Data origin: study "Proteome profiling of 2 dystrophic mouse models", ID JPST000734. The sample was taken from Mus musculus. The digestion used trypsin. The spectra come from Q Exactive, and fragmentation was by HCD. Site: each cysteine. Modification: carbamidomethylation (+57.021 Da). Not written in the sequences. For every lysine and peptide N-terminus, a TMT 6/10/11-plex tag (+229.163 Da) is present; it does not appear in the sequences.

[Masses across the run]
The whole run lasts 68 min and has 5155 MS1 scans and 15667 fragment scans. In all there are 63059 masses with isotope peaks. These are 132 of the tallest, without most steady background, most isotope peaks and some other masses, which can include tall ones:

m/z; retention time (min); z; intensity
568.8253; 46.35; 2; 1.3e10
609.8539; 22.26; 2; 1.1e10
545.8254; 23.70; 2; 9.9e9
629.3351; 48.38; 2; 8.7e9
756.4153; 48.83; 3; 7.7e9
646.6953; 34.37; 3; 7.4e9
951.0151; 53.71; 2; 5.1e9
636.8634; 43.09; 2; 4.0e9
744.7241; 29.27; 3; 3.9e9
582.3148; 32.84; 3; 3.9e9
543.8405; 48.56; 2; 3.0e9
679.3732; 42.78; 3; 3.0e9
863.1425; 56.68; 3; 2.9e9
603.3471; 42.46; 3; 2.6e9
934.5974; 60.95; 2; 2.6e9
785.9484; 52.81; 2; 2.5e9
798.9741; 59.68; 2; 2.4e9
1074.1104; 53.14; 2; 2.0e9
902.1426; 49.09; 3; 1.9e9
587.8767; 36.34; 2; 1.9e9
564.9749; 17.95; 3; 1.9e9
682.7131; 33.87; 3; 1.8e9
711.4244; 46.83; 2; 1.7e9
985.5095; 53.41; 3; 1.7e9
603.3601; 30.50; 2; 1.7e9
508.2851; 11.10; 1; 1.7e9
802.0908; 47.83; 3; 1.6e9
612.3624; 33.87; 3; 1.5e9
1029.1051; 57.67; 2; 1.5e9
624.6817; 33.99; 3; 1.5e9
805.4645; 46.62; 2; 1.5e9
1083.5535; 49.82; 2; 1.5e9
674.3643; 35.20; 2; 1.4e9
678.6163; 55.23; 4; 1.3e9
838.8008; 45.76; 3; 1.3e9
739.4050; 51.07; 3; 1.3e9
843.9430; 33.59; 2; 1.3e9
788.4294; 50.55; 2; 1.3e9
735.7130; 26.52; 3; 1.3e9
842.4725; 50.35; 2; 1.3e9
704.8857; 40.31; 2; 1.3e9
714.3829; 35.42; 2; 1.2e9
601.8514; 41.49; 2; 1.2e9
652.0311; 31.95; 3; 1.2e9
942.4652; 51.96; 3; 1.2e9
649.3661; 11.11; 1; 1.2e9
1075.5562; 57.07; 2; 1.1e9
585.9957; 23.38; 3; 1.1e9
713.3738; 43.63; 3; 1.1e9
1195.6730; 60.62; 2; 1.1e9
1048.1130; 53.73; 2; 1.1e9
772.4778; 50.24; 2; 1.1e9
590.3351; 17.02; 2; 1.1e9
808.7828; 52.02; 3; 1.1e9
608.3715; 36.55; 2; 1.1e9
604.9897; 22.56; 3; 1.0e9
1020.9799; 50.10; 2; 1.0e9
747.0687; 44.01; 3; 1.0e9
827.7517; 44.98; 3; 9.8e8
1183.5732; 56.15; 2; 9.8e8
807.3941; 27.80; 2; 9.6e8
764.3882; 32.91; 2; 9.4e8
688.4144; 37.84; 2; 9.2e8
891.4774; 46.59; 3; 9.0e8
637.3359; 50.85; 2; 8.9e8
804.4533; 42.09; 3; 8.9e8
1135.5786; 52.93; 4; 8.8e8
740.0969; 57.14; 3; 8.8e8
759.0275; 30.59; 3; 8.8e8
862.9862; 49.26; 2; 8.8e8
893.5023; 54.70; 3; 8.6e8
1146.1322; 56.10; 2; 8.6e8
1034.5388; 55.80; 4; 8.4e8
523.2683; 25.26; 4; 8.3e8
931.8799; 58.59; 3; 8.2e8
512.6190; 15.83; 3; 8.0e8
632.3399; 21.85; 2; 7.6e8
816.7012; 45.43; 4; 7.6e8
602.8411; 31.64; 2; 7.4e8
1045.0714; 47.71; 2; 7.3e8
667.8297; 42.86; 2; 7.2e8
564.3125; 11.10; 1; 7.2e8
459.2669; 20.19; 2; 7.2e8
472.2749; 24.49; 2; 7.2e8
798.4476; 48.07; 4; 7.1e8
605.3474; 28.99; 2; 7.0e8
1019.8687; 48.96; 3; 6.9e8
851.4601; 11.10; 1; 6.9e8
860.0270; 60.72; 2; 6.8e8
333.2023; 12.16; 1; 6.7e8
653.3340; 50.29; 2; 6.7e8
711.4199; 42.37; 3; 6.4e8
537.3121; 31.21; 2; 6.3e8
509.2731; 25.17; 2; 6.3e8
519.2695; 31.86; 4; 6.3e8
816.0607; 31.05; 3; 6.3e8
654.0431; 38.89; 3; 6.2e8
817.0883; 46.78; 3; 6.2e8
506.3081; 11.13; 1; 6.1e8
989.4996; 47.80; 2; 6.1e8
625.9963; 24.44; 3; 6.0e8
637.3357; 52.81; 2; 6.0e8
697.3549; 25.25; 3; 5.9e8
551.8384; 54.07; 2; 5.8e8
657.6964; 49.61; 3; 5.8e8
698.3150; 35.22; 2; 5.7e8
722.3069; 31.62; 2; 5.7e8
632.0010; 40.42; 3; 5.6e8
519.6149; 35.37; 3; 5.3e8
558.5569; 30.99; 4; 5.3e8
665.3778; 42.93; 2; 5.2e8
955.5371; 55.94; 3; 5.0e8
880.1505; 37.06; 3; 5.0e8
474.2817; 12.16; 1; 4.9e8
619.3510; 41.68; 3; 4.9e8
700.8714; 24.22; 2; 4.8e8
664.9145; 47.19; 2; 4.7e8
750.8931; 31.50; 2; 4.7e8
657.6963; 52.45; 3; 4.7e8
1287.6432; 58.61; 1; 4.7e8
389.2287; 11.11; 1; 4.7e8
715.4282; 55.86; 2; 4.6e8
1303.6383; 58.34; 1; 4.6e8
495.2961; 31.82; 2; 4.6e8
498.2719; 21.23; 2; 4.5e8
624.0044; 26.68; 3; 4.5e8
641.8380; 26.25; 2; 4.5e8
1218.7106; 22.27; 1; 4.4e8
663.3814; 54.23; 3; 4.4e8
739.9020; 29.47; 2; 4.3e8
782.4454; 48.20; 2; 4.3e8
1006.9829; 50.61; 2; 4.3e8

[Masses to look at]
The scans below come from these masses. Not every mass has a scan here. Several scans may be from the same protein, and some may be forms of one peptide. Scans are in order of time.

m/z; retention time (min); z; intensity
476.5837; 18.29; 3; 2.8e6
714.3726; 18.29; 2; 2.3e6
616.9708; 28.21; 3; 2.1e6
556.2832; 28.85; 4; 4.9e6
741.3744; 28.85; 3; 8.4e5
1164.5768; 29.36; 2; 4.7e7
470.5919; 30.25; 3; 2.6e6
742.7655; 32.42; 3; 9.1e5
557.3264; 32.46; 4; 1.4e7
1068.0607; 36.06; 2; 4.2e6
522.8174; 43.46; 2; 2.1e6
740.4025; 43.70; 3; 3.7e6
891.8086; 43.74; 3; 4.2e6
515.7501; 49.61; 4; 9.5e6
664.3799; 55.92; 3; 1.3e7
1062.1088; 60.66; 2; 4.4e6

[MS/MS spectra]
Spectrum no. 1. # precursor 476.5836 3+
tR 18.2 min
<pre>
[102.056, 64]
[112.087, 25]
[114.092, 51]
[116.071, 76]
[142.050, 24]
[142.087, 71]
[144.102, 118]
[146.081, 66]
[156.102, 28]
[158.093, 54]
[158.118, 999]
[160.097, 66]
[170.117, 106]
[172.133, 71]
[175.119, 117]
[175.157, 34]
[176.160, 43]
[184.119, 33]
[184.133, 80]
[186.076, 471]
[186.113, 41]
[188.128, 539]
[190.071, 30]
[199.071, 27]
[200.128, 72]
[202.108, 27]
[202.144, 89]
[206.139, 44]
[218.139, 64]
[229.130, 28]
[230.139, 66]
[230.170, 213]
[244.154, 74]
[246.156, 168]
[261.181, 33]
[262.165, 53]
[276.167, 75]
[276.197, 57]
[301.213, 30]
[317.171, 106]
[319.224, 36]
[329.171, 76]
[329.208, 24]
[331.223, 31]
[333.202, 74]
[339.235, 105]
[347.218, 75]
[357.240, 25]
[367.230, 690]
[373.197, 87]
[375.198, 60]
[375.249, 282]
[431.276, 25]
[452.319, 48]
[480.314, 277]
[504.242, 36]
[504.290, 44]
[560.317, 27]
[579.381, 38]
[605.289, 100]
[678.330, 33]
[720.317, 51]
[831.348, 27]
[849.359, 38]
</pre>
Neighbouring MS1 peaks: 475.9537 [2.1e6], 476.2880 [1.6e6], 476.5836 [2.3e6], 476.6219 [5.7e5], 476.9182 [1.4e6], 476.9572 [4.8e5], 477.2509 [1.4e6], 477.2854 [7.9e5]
Assigned peaks: y1 = 175.119 | y2 = 246.156 | y3 = 375.198 | y4 = 504.242 | y5 = 605.289 | y6 = 720.317 | y7 = 849.359 | b1 = 367.230 | b1(2+) = 184.119 | b2 = 480.314 | b3 = 579.381 | y1-NH3 = 158.093 | y2-NH3 = 229.130 | y7-H2O = 831.348 | a1 = 339.235 | a2 = 452.319 | Imm-E = 102.056 | Imm-R-NH3 = 112.087 | tag ion = 230.170
Peptide call: HIVEDTEEAR [99%]
Source protein: Methionine synthase (Mtr, A6H5Y3)

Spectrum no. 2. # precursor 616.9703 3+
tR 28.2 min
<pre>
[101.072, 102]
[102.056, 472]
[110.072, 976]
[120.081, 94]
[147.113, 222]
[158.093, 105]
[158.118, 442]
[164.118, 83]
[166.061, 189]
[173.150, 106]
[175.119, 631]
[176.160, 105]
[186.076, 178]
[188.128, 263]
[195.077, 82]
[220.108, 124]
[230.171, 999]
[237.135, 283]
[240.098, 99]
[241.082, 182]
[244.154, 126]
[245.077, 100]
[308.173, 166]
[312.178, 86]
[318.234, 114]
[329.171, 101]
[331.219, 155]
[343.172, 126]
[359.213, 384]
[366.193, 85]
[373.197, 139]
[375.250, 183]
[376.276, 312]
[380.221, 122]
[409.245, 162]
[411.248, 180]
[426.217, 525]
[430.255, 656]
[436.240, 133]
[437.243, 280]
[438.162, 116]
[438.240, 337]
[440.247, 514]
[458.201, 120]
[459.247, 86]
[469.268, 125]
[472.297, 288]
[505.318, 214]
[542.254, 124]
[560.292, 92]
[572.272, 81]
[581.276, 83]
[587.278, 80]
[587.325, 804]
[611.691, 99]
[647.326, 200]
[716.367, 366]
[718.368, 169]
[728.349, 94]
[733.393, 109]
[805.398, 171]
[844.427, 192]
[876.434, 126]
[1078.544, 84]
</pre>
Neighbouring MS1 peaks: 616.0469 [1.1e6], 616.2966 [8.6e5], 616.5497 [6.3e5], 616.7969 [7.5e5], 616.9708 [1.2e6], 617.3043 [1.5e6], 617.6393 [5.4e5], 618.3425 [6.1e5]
Assigned peaks: y1 = 175.119 | y2 = 312.178 | y3 = 459.247 | y4 = 560.292 | y5 = 647.326 | y6 = 718.368 | y7 = 805.398 | y8 = 876.434 | b1 = 359.213 | b2 = 472.297 | b3 = 587.325 | b4 = 716.367 | b5 = 844.427 | y1-NH3 = 158.093 | a1 = 331.219 | Imm-Q = 101.072 | Imm-E = 102.056 | Imm-H = 110.072 | Imm-F = 120.081 | tag ion = 230.171
Peptide call: EIDEQEASASTFHR [99%]
Source protein: E3 ubiquitin-protein ligase HERC2 (Herc2, Q4U2R1)

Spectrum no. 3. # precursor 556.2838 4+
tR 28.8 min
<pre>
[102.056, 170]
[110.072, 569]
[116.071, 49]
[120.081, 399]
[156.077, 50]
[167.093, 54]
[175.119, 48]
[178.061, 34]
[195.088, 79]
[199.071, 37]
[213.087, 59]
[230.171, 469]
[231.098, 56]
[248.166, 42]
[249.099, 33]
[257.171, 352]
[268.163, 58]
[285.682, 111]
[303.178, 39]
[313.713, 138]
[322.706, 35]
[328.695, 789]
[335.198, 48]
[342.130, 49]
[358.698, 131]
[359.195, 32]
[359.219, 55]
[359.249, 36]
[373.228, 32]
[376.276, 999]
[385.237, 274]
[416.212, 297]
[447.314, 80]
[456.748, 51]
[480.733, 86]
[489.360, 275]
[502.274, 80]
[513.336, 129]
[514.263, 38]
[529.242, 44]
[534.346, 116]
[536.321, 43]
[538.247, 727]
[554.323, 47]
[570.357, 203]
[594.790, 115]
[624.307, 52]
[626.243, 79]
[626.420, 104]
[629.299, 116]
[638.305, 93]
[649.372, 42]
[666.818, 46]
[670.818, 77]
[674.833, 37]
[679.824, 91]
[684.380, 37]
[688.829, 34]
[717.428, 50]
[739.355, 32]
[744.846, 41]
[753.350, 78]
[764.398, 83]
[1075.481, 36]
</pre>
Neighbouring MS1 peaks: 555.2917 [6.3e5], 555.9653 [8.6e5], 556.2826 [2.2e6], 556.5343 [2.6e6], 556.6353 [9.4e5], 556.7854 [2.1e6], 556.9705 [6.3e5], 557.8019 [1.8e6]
Assigned peaks: y1 = 376.276 | y2 = 513.336 | y2(2+) = 257.171 | y3 = 570.357 | y3(2+) = 285.682 | y4 = 717.428 | y4(2+) = 359.219 | b5(2+) = 358.698 | b6(2+) = 416.212 | b7(2+) = 480.733 | b8 = 1075.481 | b8(2+) = 538.247 | b9(2+) = 594.790 | b10(2+) = 638.305 | b11(2+) = 688.829 | b12(2+) = 753.350 | y1-NH3 = 359.249 | b8-H2O(2+) = 529.242 | b10-H2O(2+) = 629.299 | b11-H2O(2+) = 679.824 | GH-CO internal = 167.093 | GH internal = 195.088 | TE-H2O internal = 213.087 | TE internal = 231.098 | Imm-E = 102.056 | Imm-H = 110.072 | Imm-F = 120.081 | tag ion = 230.171
Peptide call: ASRGDDEDISTEFGHK [99%]
Source protein: Histidine-rich calcium-binding protein (Hrc, Q9WVE4)

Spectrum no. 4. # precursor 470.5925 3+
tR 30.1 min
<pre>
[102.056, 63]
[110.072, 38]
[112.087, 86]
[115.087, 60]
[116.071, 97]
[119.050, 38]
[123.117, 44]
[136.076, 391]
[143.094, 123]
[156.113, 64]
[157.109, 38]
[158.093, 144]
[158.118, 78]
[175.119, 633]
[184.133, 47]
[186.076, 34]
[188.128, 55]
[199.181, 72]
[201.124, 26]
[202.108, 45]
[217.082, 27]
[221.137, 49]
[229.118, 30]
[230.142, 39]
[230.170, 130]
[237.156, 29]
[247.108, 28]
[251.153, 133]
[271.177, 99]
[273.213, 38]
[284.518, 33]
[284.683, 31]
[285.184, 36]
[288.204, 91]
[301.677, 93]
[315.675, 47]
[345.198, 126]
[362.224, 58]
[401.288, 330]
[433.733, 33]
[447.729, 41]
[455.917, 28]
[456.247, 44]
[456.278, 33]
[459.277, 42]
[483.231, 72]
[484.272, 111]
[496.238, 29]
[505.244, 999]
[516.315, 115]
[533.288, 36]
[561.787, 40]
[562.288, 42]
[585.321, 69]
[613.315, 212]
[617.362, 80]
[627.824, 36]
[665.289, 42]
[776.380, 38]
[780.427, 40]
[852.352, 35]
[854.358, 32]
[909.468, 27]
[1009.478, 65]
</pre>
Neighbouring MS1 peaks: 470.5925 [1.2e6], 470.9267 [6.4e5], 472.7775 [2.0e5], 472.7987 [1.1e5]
Assigned peaks: y1 = 175.119 | y2 = 288.204 | y3 = 401.288 | y4 = 516.315 | y5 = 617.362 | y6 = 780.427 | y7 = 909.468 | y8(2+) = 533.288 | b1 = 345.198 | b2(2+) = 251.153 | b3(2+) = 315.675 | b5(2+) = 447.729 | b6 = 1009.478 | b6(2+) = 505.244 | b7(2+) = 561.787 | y1-H2O = 157.109 | y1-NH3 = 158.093 | y2-NH3 = 271.177 | b2-NH3 = 484.272 | b3-NH3 = 613.315 | b4-NH3 = 776.380 | b6-H2O(2+) = 496.238 | DI-CO internal = 201.124 | TD internal = 217.082 | DI internal = 229.118 | Imm-E = 102.056 | Imm-R-NH3 = 112.087 | Imm-Y = 136.076 | tag ion = 230.170 | b7(2+) isotope = 562.288
Peptide call: DREYTDIIR [99%]
Source protein: Ubiquitin-conjugating enzyme E2 R1 (Cdc34, Q8CFI2)

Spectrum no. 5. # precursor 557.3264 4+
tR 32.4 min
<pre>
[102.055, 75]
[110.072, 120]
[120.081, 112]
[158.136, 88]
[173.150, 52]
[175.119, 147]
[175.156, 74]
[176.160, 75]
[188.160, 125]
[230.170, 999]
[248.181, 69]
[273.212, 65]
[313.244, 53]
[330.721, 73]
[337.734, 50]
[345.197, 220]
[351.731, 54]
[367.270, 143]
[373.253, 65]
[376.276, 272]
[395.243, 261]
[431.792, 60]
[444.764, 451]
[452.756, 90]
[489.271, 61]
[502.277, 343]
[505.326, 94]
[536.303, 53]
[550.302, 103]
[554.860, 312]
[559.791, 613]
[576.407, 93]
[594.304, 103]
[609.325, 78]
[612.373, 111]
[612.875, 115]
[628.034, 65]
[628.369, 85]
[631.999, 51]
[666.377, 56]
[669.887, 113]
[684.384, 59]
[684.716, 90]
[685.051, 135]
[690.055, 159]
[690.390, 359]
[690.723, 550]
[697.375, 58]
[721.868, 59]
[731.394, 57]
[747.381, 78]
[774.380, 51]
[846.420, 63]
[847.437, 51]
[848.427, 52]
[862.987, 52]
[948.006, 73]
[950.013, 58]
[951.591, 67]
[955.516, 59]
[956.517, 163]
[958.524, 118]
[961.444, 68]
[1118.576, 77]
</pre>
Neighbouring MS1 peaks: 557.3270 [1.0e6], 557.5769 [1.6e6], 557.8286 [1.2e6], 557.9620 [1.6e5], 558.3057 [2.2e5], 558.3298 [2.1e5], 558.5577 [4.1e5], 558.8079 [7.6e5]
Assigned peaks: y1 = 376.276 | y2(2+) = 367.270 | y3(2+) = 431.792 | y4(2+) = 505.326 | y5(2+) = 554.860 | y6(2+) = 612.373 | y7(2+) = 669.887 | y10(3+) = 628.034 | b1 = 345.197 | b2(2+) = 351.731 | b4(2+) = 444.764 | b5(2+) = 502.277 | b6 = 1118.576 | b6(2+) = 559.791 | b7(2+) = 609.325 | b9(2+) = 747.381 | Imm-E = 102.055 | Imm-F = 120.081 | tag ion = 230.170 | y6(2+) isotope = 612.875 | y10(3+) isotope = 628.369
Peptide call: DKADDDVFEKK [99%]
Source protein: Eukaryotic translation initiation factor 4 gamma 3 (Eif4g3, Q80XI3)

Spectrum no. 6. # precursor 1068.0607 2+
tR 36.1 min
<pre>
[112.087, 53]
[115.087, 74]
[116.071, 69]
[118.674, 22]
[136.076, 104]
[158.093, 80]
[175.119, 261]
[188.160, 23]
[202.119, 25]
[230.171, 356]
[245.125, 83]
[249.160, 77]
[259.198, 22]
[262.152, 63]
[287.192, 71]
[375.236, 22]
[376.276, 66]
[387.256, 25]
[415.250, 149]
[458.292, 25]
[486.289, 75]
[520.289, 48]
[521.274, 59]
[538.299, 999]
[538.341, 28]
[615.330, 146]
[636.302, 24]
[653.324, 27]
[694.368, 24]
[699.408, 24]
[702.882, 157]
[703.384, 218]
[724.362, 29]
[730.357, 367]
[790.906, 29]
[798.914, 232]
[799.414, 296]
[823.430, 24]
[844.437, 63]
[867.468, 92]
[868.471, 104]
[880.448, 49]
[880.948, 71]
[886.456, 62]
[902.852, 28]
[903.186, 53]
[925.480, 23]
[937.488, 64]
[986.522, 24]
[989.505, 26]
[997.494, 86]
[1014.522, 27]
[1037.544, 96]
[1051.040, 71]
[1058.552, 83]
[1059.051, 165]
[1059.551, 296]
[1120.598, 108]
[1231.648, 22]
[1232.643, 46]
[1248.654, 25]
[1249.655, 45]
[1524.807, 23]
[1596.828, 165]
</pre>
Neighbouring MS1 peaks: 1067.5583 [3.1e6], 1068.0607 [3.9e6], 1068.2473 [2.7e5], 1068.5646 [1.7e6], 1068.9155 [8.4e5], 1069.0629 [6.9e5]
Assigned peaks: y1 = 175.119 | y2 = 262.152 | y3 = 375.236 | y4 = 538.299 | y5 = 653.324 | y6 = 724.362 | y7 = 823.430 | y10 = 1120.598 | y11 = 1248.654 | y12(2+) = 702.882 | b1 = 287.192 | b2 = 415.250 | b3 = 486.289 | b4 = 615.330 | b5 = 730.357 | b6 = 886.456 | b7 = 1014.522 | b13 = 1596.828 | b13(2+) = 798.914 | b14(2+) = 880.448 | y1-NH3 = 158.093 | y2-NH3 = 245.125 | y4-H2O = 520.289 | y4-NH3 = 521.274 | y5-NH3 = 636.302 | y12-NH3(2+) = 694.368 | b7-NH3 = 997.494 | a1 = 259.198 | a2 = 387.256 | a3 = 458.292 | a7 = 986.522 | prec-H2O(2+) = 1058.552 | prec-NH3(2+) = 1059.051 | Imm-R-NH3 = 112.087 | Imm-Y = 136.076 | tag ion = 230.171 | y12(2+) isotope = 703.384 | b13(2+) isotope = 799.414 | b14(2+) isotope = 880.948 | prec-NH3(2+) isotope = 1059.551 | y11 isotope = 1249.655
Peptide call: GQAEDRQPVTVADYISR with an M+1 precursor [99%]
Source protein: RNA-binding protein FXR1 (Fxr1, Q61584)

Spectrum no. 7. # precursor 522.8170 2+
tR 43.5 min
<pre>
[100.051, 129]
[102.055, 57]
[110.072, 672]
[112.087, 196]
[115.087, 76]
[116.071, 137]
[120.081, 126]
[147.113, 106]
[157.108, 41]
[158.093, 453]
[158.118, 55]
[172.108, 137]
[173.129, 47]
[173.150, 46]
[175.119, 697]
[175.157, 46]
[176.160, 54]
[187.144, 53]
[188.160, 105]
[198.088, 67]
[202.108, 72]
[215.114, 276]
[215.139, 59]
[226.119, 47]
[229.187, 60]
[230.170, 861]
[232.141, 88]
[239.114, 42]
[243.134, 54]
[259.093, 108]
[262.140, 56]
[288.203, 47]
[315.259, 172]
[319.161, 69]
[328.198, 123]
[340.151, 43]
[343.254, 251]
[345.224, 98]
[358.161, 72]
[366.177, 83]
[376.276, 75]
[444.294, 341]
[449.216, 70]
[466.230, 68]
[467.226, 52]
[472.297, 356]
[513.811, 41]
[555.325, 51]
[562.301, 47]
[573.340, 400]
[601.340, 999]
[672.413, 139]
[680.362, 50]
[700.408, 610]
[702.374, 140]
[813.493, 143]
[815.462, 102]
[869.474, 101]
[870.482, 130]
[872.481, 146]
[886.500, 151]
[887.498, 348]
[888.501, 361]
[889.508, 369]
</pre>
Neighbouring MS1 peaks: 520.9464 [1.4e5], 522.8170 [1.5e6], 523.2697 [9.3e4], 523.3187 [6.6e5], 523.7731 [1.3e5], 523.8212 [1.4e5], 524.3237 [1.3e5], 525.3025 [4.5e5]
Assigned peaks: y1 = 175.119 | y2 = 232.141 | y3 = 345.224 | y4 = 444.294 | y5 = 573.340 | y6 = 702.374 | b1 = 343.254 | b2 = 472.297 | b3 = 601.340 | b4 = 700.408 | b5 = 813.493 | y1-H2O = 157.108 | y1-NH3 = 158.093 | y2-NH3 = 215.114 | y3-NH3 = 328.198 | y5-H2O = 555.325 | a1 = 315.259 | a4 = 672.413 | prec-H2O(2+) = 513.811 | EE internal = 259.093 | EEV-H2O internal = 340.151 | EEV internal = 358.161 | Imm-E = 102.055 | Imm-R-NH3 = 112.087 | tag ion = 230.170
Peptide call: LEEVLGR [99%]
Source protein: Myomegalin (Pde4dip, Q80YT7)

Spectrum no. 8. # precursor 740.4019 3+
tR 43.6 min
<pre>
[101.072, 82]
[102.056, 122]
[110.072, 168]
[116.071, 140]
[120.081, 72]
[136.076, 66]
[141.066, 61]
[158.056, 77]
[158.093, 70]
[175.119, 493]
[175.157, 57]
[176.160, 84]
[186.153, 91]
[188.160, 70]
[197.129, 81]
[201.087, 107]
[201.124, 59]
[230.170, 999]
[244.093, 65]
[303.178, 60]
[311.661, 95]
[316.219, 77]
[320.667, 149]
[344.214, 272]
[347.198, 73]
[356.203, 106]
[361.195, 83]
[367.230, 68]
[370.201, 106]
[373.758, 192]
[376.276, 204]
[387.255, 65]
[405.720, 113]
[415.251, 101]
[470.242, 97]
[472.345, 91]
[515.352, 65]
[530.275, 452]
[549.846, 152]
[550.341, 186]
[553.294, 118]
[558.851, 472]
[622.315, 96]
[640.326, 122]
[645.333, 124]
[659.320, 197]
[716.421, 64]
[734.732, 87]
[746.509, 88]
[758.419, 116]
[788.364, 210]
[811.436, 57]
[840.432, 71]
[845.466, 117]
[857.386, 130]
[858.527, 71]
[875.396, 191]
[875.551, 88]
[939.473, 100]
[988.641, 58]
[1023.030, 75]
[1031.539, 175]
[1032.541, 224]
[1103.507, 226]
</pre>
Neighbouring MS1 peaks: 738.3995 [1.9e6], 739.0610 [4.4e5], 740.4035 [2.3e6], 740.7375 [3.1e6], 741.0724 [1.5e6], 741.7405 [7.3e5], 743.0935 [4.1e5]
Assigned peaks: y1 = 175.119 | y4 = 746.509 | y4(2+) = 373.758 | y5 = 875.551 | y6 = 988.641 | y7(2+) = 558.851 | y10(2+) = 716.421 | y12(2+) = 845.466 | b1 = 344.214 | b2 = 415.251 | b3 = 530.275 | b4 = 659.320 | b5 = 788.364 | b6 = 875.396 | b8 = 1103.507 | y1-NH3 = 158.093 | y2-NH3 = 515.352 | y5-NH3 = 858.527 | y7-H2O(2+) = 549.846 | y7-NH3(2+) = 550.341 | b6-H2O = 857.386 | a1 = 316.219 | a2 = 387.255 | prec-NH3(3+) = 734.732 | SL internal = 201.124 | DQ internal = 244.093 | Imm-Q = 101.072 | Imm-E = 102.056 | tag ion = 230.170
Peptide call: NADEESLDQLETLKR [75%]

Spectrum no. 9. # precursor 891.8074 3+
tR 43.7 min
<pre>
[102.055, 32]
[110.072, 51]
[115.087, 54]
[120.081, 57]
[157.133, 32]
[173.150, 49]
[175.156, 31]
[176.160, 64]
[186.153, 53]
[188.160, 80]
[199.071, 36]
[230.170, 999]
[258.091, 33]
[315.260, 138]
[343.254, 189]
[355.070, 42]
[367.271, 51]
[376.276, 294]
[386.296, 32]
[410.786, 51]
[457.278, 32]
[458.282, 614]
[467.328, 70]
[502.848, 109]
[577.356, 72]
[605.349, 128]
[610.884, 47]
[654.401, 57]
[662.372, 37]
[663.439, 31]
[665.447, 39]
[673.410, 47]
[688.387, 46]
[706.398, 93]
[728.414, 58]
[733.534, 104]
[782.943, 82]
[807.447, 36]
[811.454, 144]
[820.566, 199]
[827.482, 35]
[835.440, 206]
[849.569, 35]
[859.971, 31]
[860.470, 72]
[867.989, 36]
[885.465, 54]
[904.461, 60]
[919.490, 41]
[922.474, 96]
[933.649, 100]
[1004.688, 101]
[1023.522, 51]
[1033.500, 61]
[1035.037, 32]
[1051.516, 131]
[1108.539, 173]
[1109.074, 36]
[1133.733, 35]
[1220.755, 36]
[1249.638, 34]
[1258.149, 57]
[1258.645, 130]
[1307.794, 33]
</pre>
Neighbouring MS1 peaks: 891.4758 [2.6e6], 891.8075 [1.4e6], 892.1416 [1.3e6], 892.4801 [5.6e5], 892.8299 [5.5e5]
Assigned peaks: y1 = 376.276 | y2 = 733.534 | y2(2+) = 367.271 | y3 = 820.566 | y3(2+) = 410.786 | y4 = 933.649 | y4(2+) = 467.328 | y5 = 1004.688 | y5(2+) = 502.848 | y6 = 1133.733 | y7 = 1220.755 | y7(2+) = 610.884 | y8 = 1307.794 | y8(2+) = 654.401 | y10(2+) = 782.943 | y11(2+) = 811.454 | y13(2+) = 919.490 | b1 = 343.254 | b2 = 458.282 | b3 = 605.349 | b4 = 706.398 | b5 = 835.440 | b6 = 922.474 | b7 = 1051.516 | b8 = 1108.539 | b4-H2O = 688.387 | b6-H2O = 904.461 | b7-H2O = 1033.500 | a1 = 315.260 | a3 = 577.356 | a5 = 807.447 | a7 = 1023.522 | prec-H2O(3+) = 885.465 | PC internal = 258.091 | Imm-E = 102.055 | Imm-F = 120.081 | tag ion = 230.170
Peptide call: LDFTESEGPCSSEALSKK with an M+1 precursor [99%]
Source protein: Eukaryotic translation initiation factor 4 gamma 3 (Eif4g3, Q80XI3)

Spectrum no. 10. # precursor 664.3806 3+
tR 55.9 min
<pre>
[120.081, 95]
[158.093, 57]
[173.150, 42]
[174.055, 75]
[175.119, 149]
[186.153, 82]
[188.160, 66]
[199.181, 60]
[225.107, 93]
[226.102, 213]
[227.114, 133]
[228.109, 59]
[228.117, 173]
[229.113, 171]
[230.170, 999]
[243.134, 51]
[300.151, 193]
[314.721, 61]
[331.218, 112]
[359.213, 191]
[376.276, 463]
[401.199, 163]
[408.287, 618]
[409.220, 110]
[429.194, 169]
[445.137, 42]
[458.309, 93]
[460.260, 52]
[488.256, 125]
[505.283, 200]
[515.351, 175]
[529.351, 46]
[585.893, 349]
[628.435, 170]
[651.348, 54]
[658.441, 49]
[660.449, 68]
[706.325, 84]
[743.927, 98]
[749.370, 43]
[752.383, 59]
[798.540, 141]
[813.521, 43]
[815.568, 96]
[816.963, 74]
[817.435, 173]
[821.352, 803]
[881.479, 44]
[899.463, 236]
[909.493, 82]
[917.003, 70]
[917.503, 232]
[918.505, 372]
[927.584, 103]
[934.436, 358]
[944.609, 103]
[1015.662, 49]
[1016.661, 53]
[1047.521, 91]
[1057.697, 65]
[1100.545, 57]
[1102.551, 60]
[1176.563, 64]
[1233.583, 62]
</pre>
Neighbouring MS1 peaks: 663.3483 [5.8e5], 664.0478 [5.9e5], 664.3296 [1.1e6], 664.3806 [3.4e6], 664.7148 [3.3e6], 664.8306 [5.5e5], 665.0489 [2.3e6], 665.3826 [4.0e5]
Assigned peaks: y1 = 376.276 | y5 = 815.568 | y5(2+) = 408.287 | y6 = 944.609 | y7 = 1057.697 | y7(2+) = 529.351 | y8(2+) = 585.893 | y11(2+) = 816.963 | b1 = 359.213 | b2 = 488.256 | b3 = 706.325 | b4 = 821.352 | b5 = 934.436 | b6 = 1047.521 | b7 = 1176.563 | b8 = 1233.583 | y2-NH3 = 515.351 | y3-NH3 = 628.435 | y3-NH3(2+) = 314.721 | y5-NH3 = 798.540 | y6-NH3 = 927.584 | y10-NH3(2+) = 743.927 | a1 = 331.218 | a2 = 460.260 | IE internal = 243.134 | tag ion = 230.170
Peptide call: EEW[Dioxidation]DIIEGLIRK [90%]
Source protein: 2,4-dienoyl-CoA reductase [(3E)-enoyl-CoA-producing], mitochondrial (Decr1, Q9CQ62)

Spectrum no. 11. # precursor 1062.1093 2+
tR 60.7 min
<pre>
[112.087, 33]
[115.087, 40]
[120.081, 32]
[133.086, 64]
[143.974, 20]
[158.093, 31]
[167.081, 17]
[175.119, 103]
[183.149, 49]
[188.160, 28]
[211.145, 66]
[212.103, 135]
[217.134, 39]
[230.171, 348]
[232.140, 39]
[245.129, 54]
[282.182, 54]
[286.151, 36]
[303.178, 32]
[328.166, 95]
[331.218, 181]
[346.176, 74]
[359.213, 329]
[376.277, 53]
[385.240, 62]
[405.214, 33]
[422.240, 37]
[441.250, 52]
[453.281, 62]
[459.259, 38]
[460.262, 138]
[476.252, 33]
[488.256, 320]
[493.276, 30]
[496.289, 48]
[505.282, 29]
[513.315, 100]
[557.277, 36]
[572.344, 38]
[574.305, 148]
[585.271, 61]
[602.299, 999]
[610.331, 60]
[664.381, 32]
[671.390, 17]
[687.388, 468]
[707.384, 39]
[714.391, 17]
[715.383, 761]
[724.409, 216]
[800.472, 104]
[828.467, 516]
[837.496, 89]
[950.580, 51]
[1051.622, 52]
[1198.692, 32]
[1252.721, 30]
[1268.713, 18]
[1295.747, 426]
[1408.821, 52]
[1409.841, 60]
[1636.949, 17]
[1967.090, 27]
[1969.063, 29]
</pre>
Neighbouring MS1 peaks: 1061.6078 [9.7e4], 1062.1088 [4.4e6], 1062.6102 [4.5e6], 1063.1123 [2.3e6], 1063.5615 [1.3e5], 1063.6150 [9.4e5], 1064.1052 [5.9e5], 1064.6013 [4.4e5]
Assigned peaks: y1 = 175.119 | y2 = 232.140 | y3 = 303.178 | y5 = 513.315 | y7 = 724.409 | y8 = 837.496 | y9 = 950.580 | y10 = 1051.622 | y11 = 1198.692 | y12 = 1295.747 | y13 = 1408.821 | b1 = 359.213 | b2 = 488.256 | b3 = 602.299 | b4 = 715.383 | b5 = 828.467 | y1-NH3 = 158.093 | y3-NH3 = 286.151 | y5-NH3 = 496.289 | y6-NH3 = 610.331 | y7-NH3 = 707.384 | b3-NH3 = 585.271 | b9-H2O = 1268.713 | a1 = 331.218 | a2 = 460.262 | a3 = 574.305 | a4 = 687.388 | a5 = 800.472 | LP-CO internal = 183.149 | LP internal = 211.145 | PN internal = 212.103 | PF-CO internal = 217.134 | PF internal = 245.129 | PLA internal = 282.182 | PFT-H2O internal = 328.166 | PFT internal = 346.176 | IPNP internal = 422.240 | LPFT internal = 459.259 | PNPLA internal = 493.276 | PFTII internal = 572.344 | Imm-R-NH3 = 112.087 | Imm-F = 120.081 | tag ion = 230.171
Peptide call: EENLLPFTIIPNPLAGR [99%]
Source protein: Histidine-rich calcium-binding protein (Hrc, Q9WVE4)

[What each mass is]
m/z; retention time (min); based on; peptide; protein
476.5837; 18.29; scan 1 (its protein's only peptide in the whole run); HIVEDTEEAR; Mtr (rests on one peptide)
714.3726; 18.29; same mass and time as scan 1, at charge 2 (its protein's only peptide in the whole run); HIVEDTEEAR; Mtr (rests on one peptide)
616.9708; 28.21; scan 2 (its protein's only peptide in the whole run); EIDEQEASASTFHR; Herc2 (rests on one peptide)
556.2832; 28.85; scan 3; ASRGDDEDISTEFGHK; Hrc
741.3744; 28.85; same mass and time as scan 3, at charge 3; ASRGDDEDISTEFGHK; Hrc
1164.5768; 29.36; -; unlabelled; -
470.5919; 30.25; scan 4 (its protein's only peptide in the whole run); DREYTDIIR; Cdc34 (rests on one peptide)
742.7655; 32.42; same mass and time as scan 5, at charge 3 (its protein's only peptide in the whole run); DKADDDVFEKK; Eif4g3 (rests on one peptide)
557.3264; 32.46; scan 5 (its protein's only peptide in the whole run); DKADDDVFEKK; Eif4g3 (rests on one peptide)
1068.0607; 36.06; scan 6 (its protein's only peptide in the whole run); GQAEDRQPVTVADYISR with an M+1 precursor; Fxr1 (rests on one peptide)
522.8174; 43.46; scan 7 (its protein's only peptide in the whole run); LEEVLGR; Pde4dip (rests on one peptide)
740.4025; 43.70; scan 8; NADEESLDQLETLKR (uncertain); -
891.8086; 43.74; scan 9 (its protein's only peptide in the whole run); LDFTESEGPCSSEALSKK with an M+1 precursor; Eif4g3 (rests on one peptide)
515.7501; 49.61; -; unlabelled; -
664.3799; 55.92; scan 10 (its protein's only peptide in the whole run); EEW[Dioxidation]DIIEGLIRK; Decr1 (rests on one peptide)
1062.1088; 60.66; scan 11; EENLLPFTIIPNPLAGR; Hrc

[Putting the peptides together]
- Scans 3 and 11: 2 peptides of Histidine-rich calcium-binding protein (Hrc, Q9WVE4). These scans cover residues 465-480 and 617-633 of its 738 residues.
- Scans 5 and 9: 2 peptides of Eukaryotic translation initiation factor 4 gamma 3 (Eif4g3, Q80XI3). These scans cover residues 843-853 and 1396-1413 of its 1579 residues.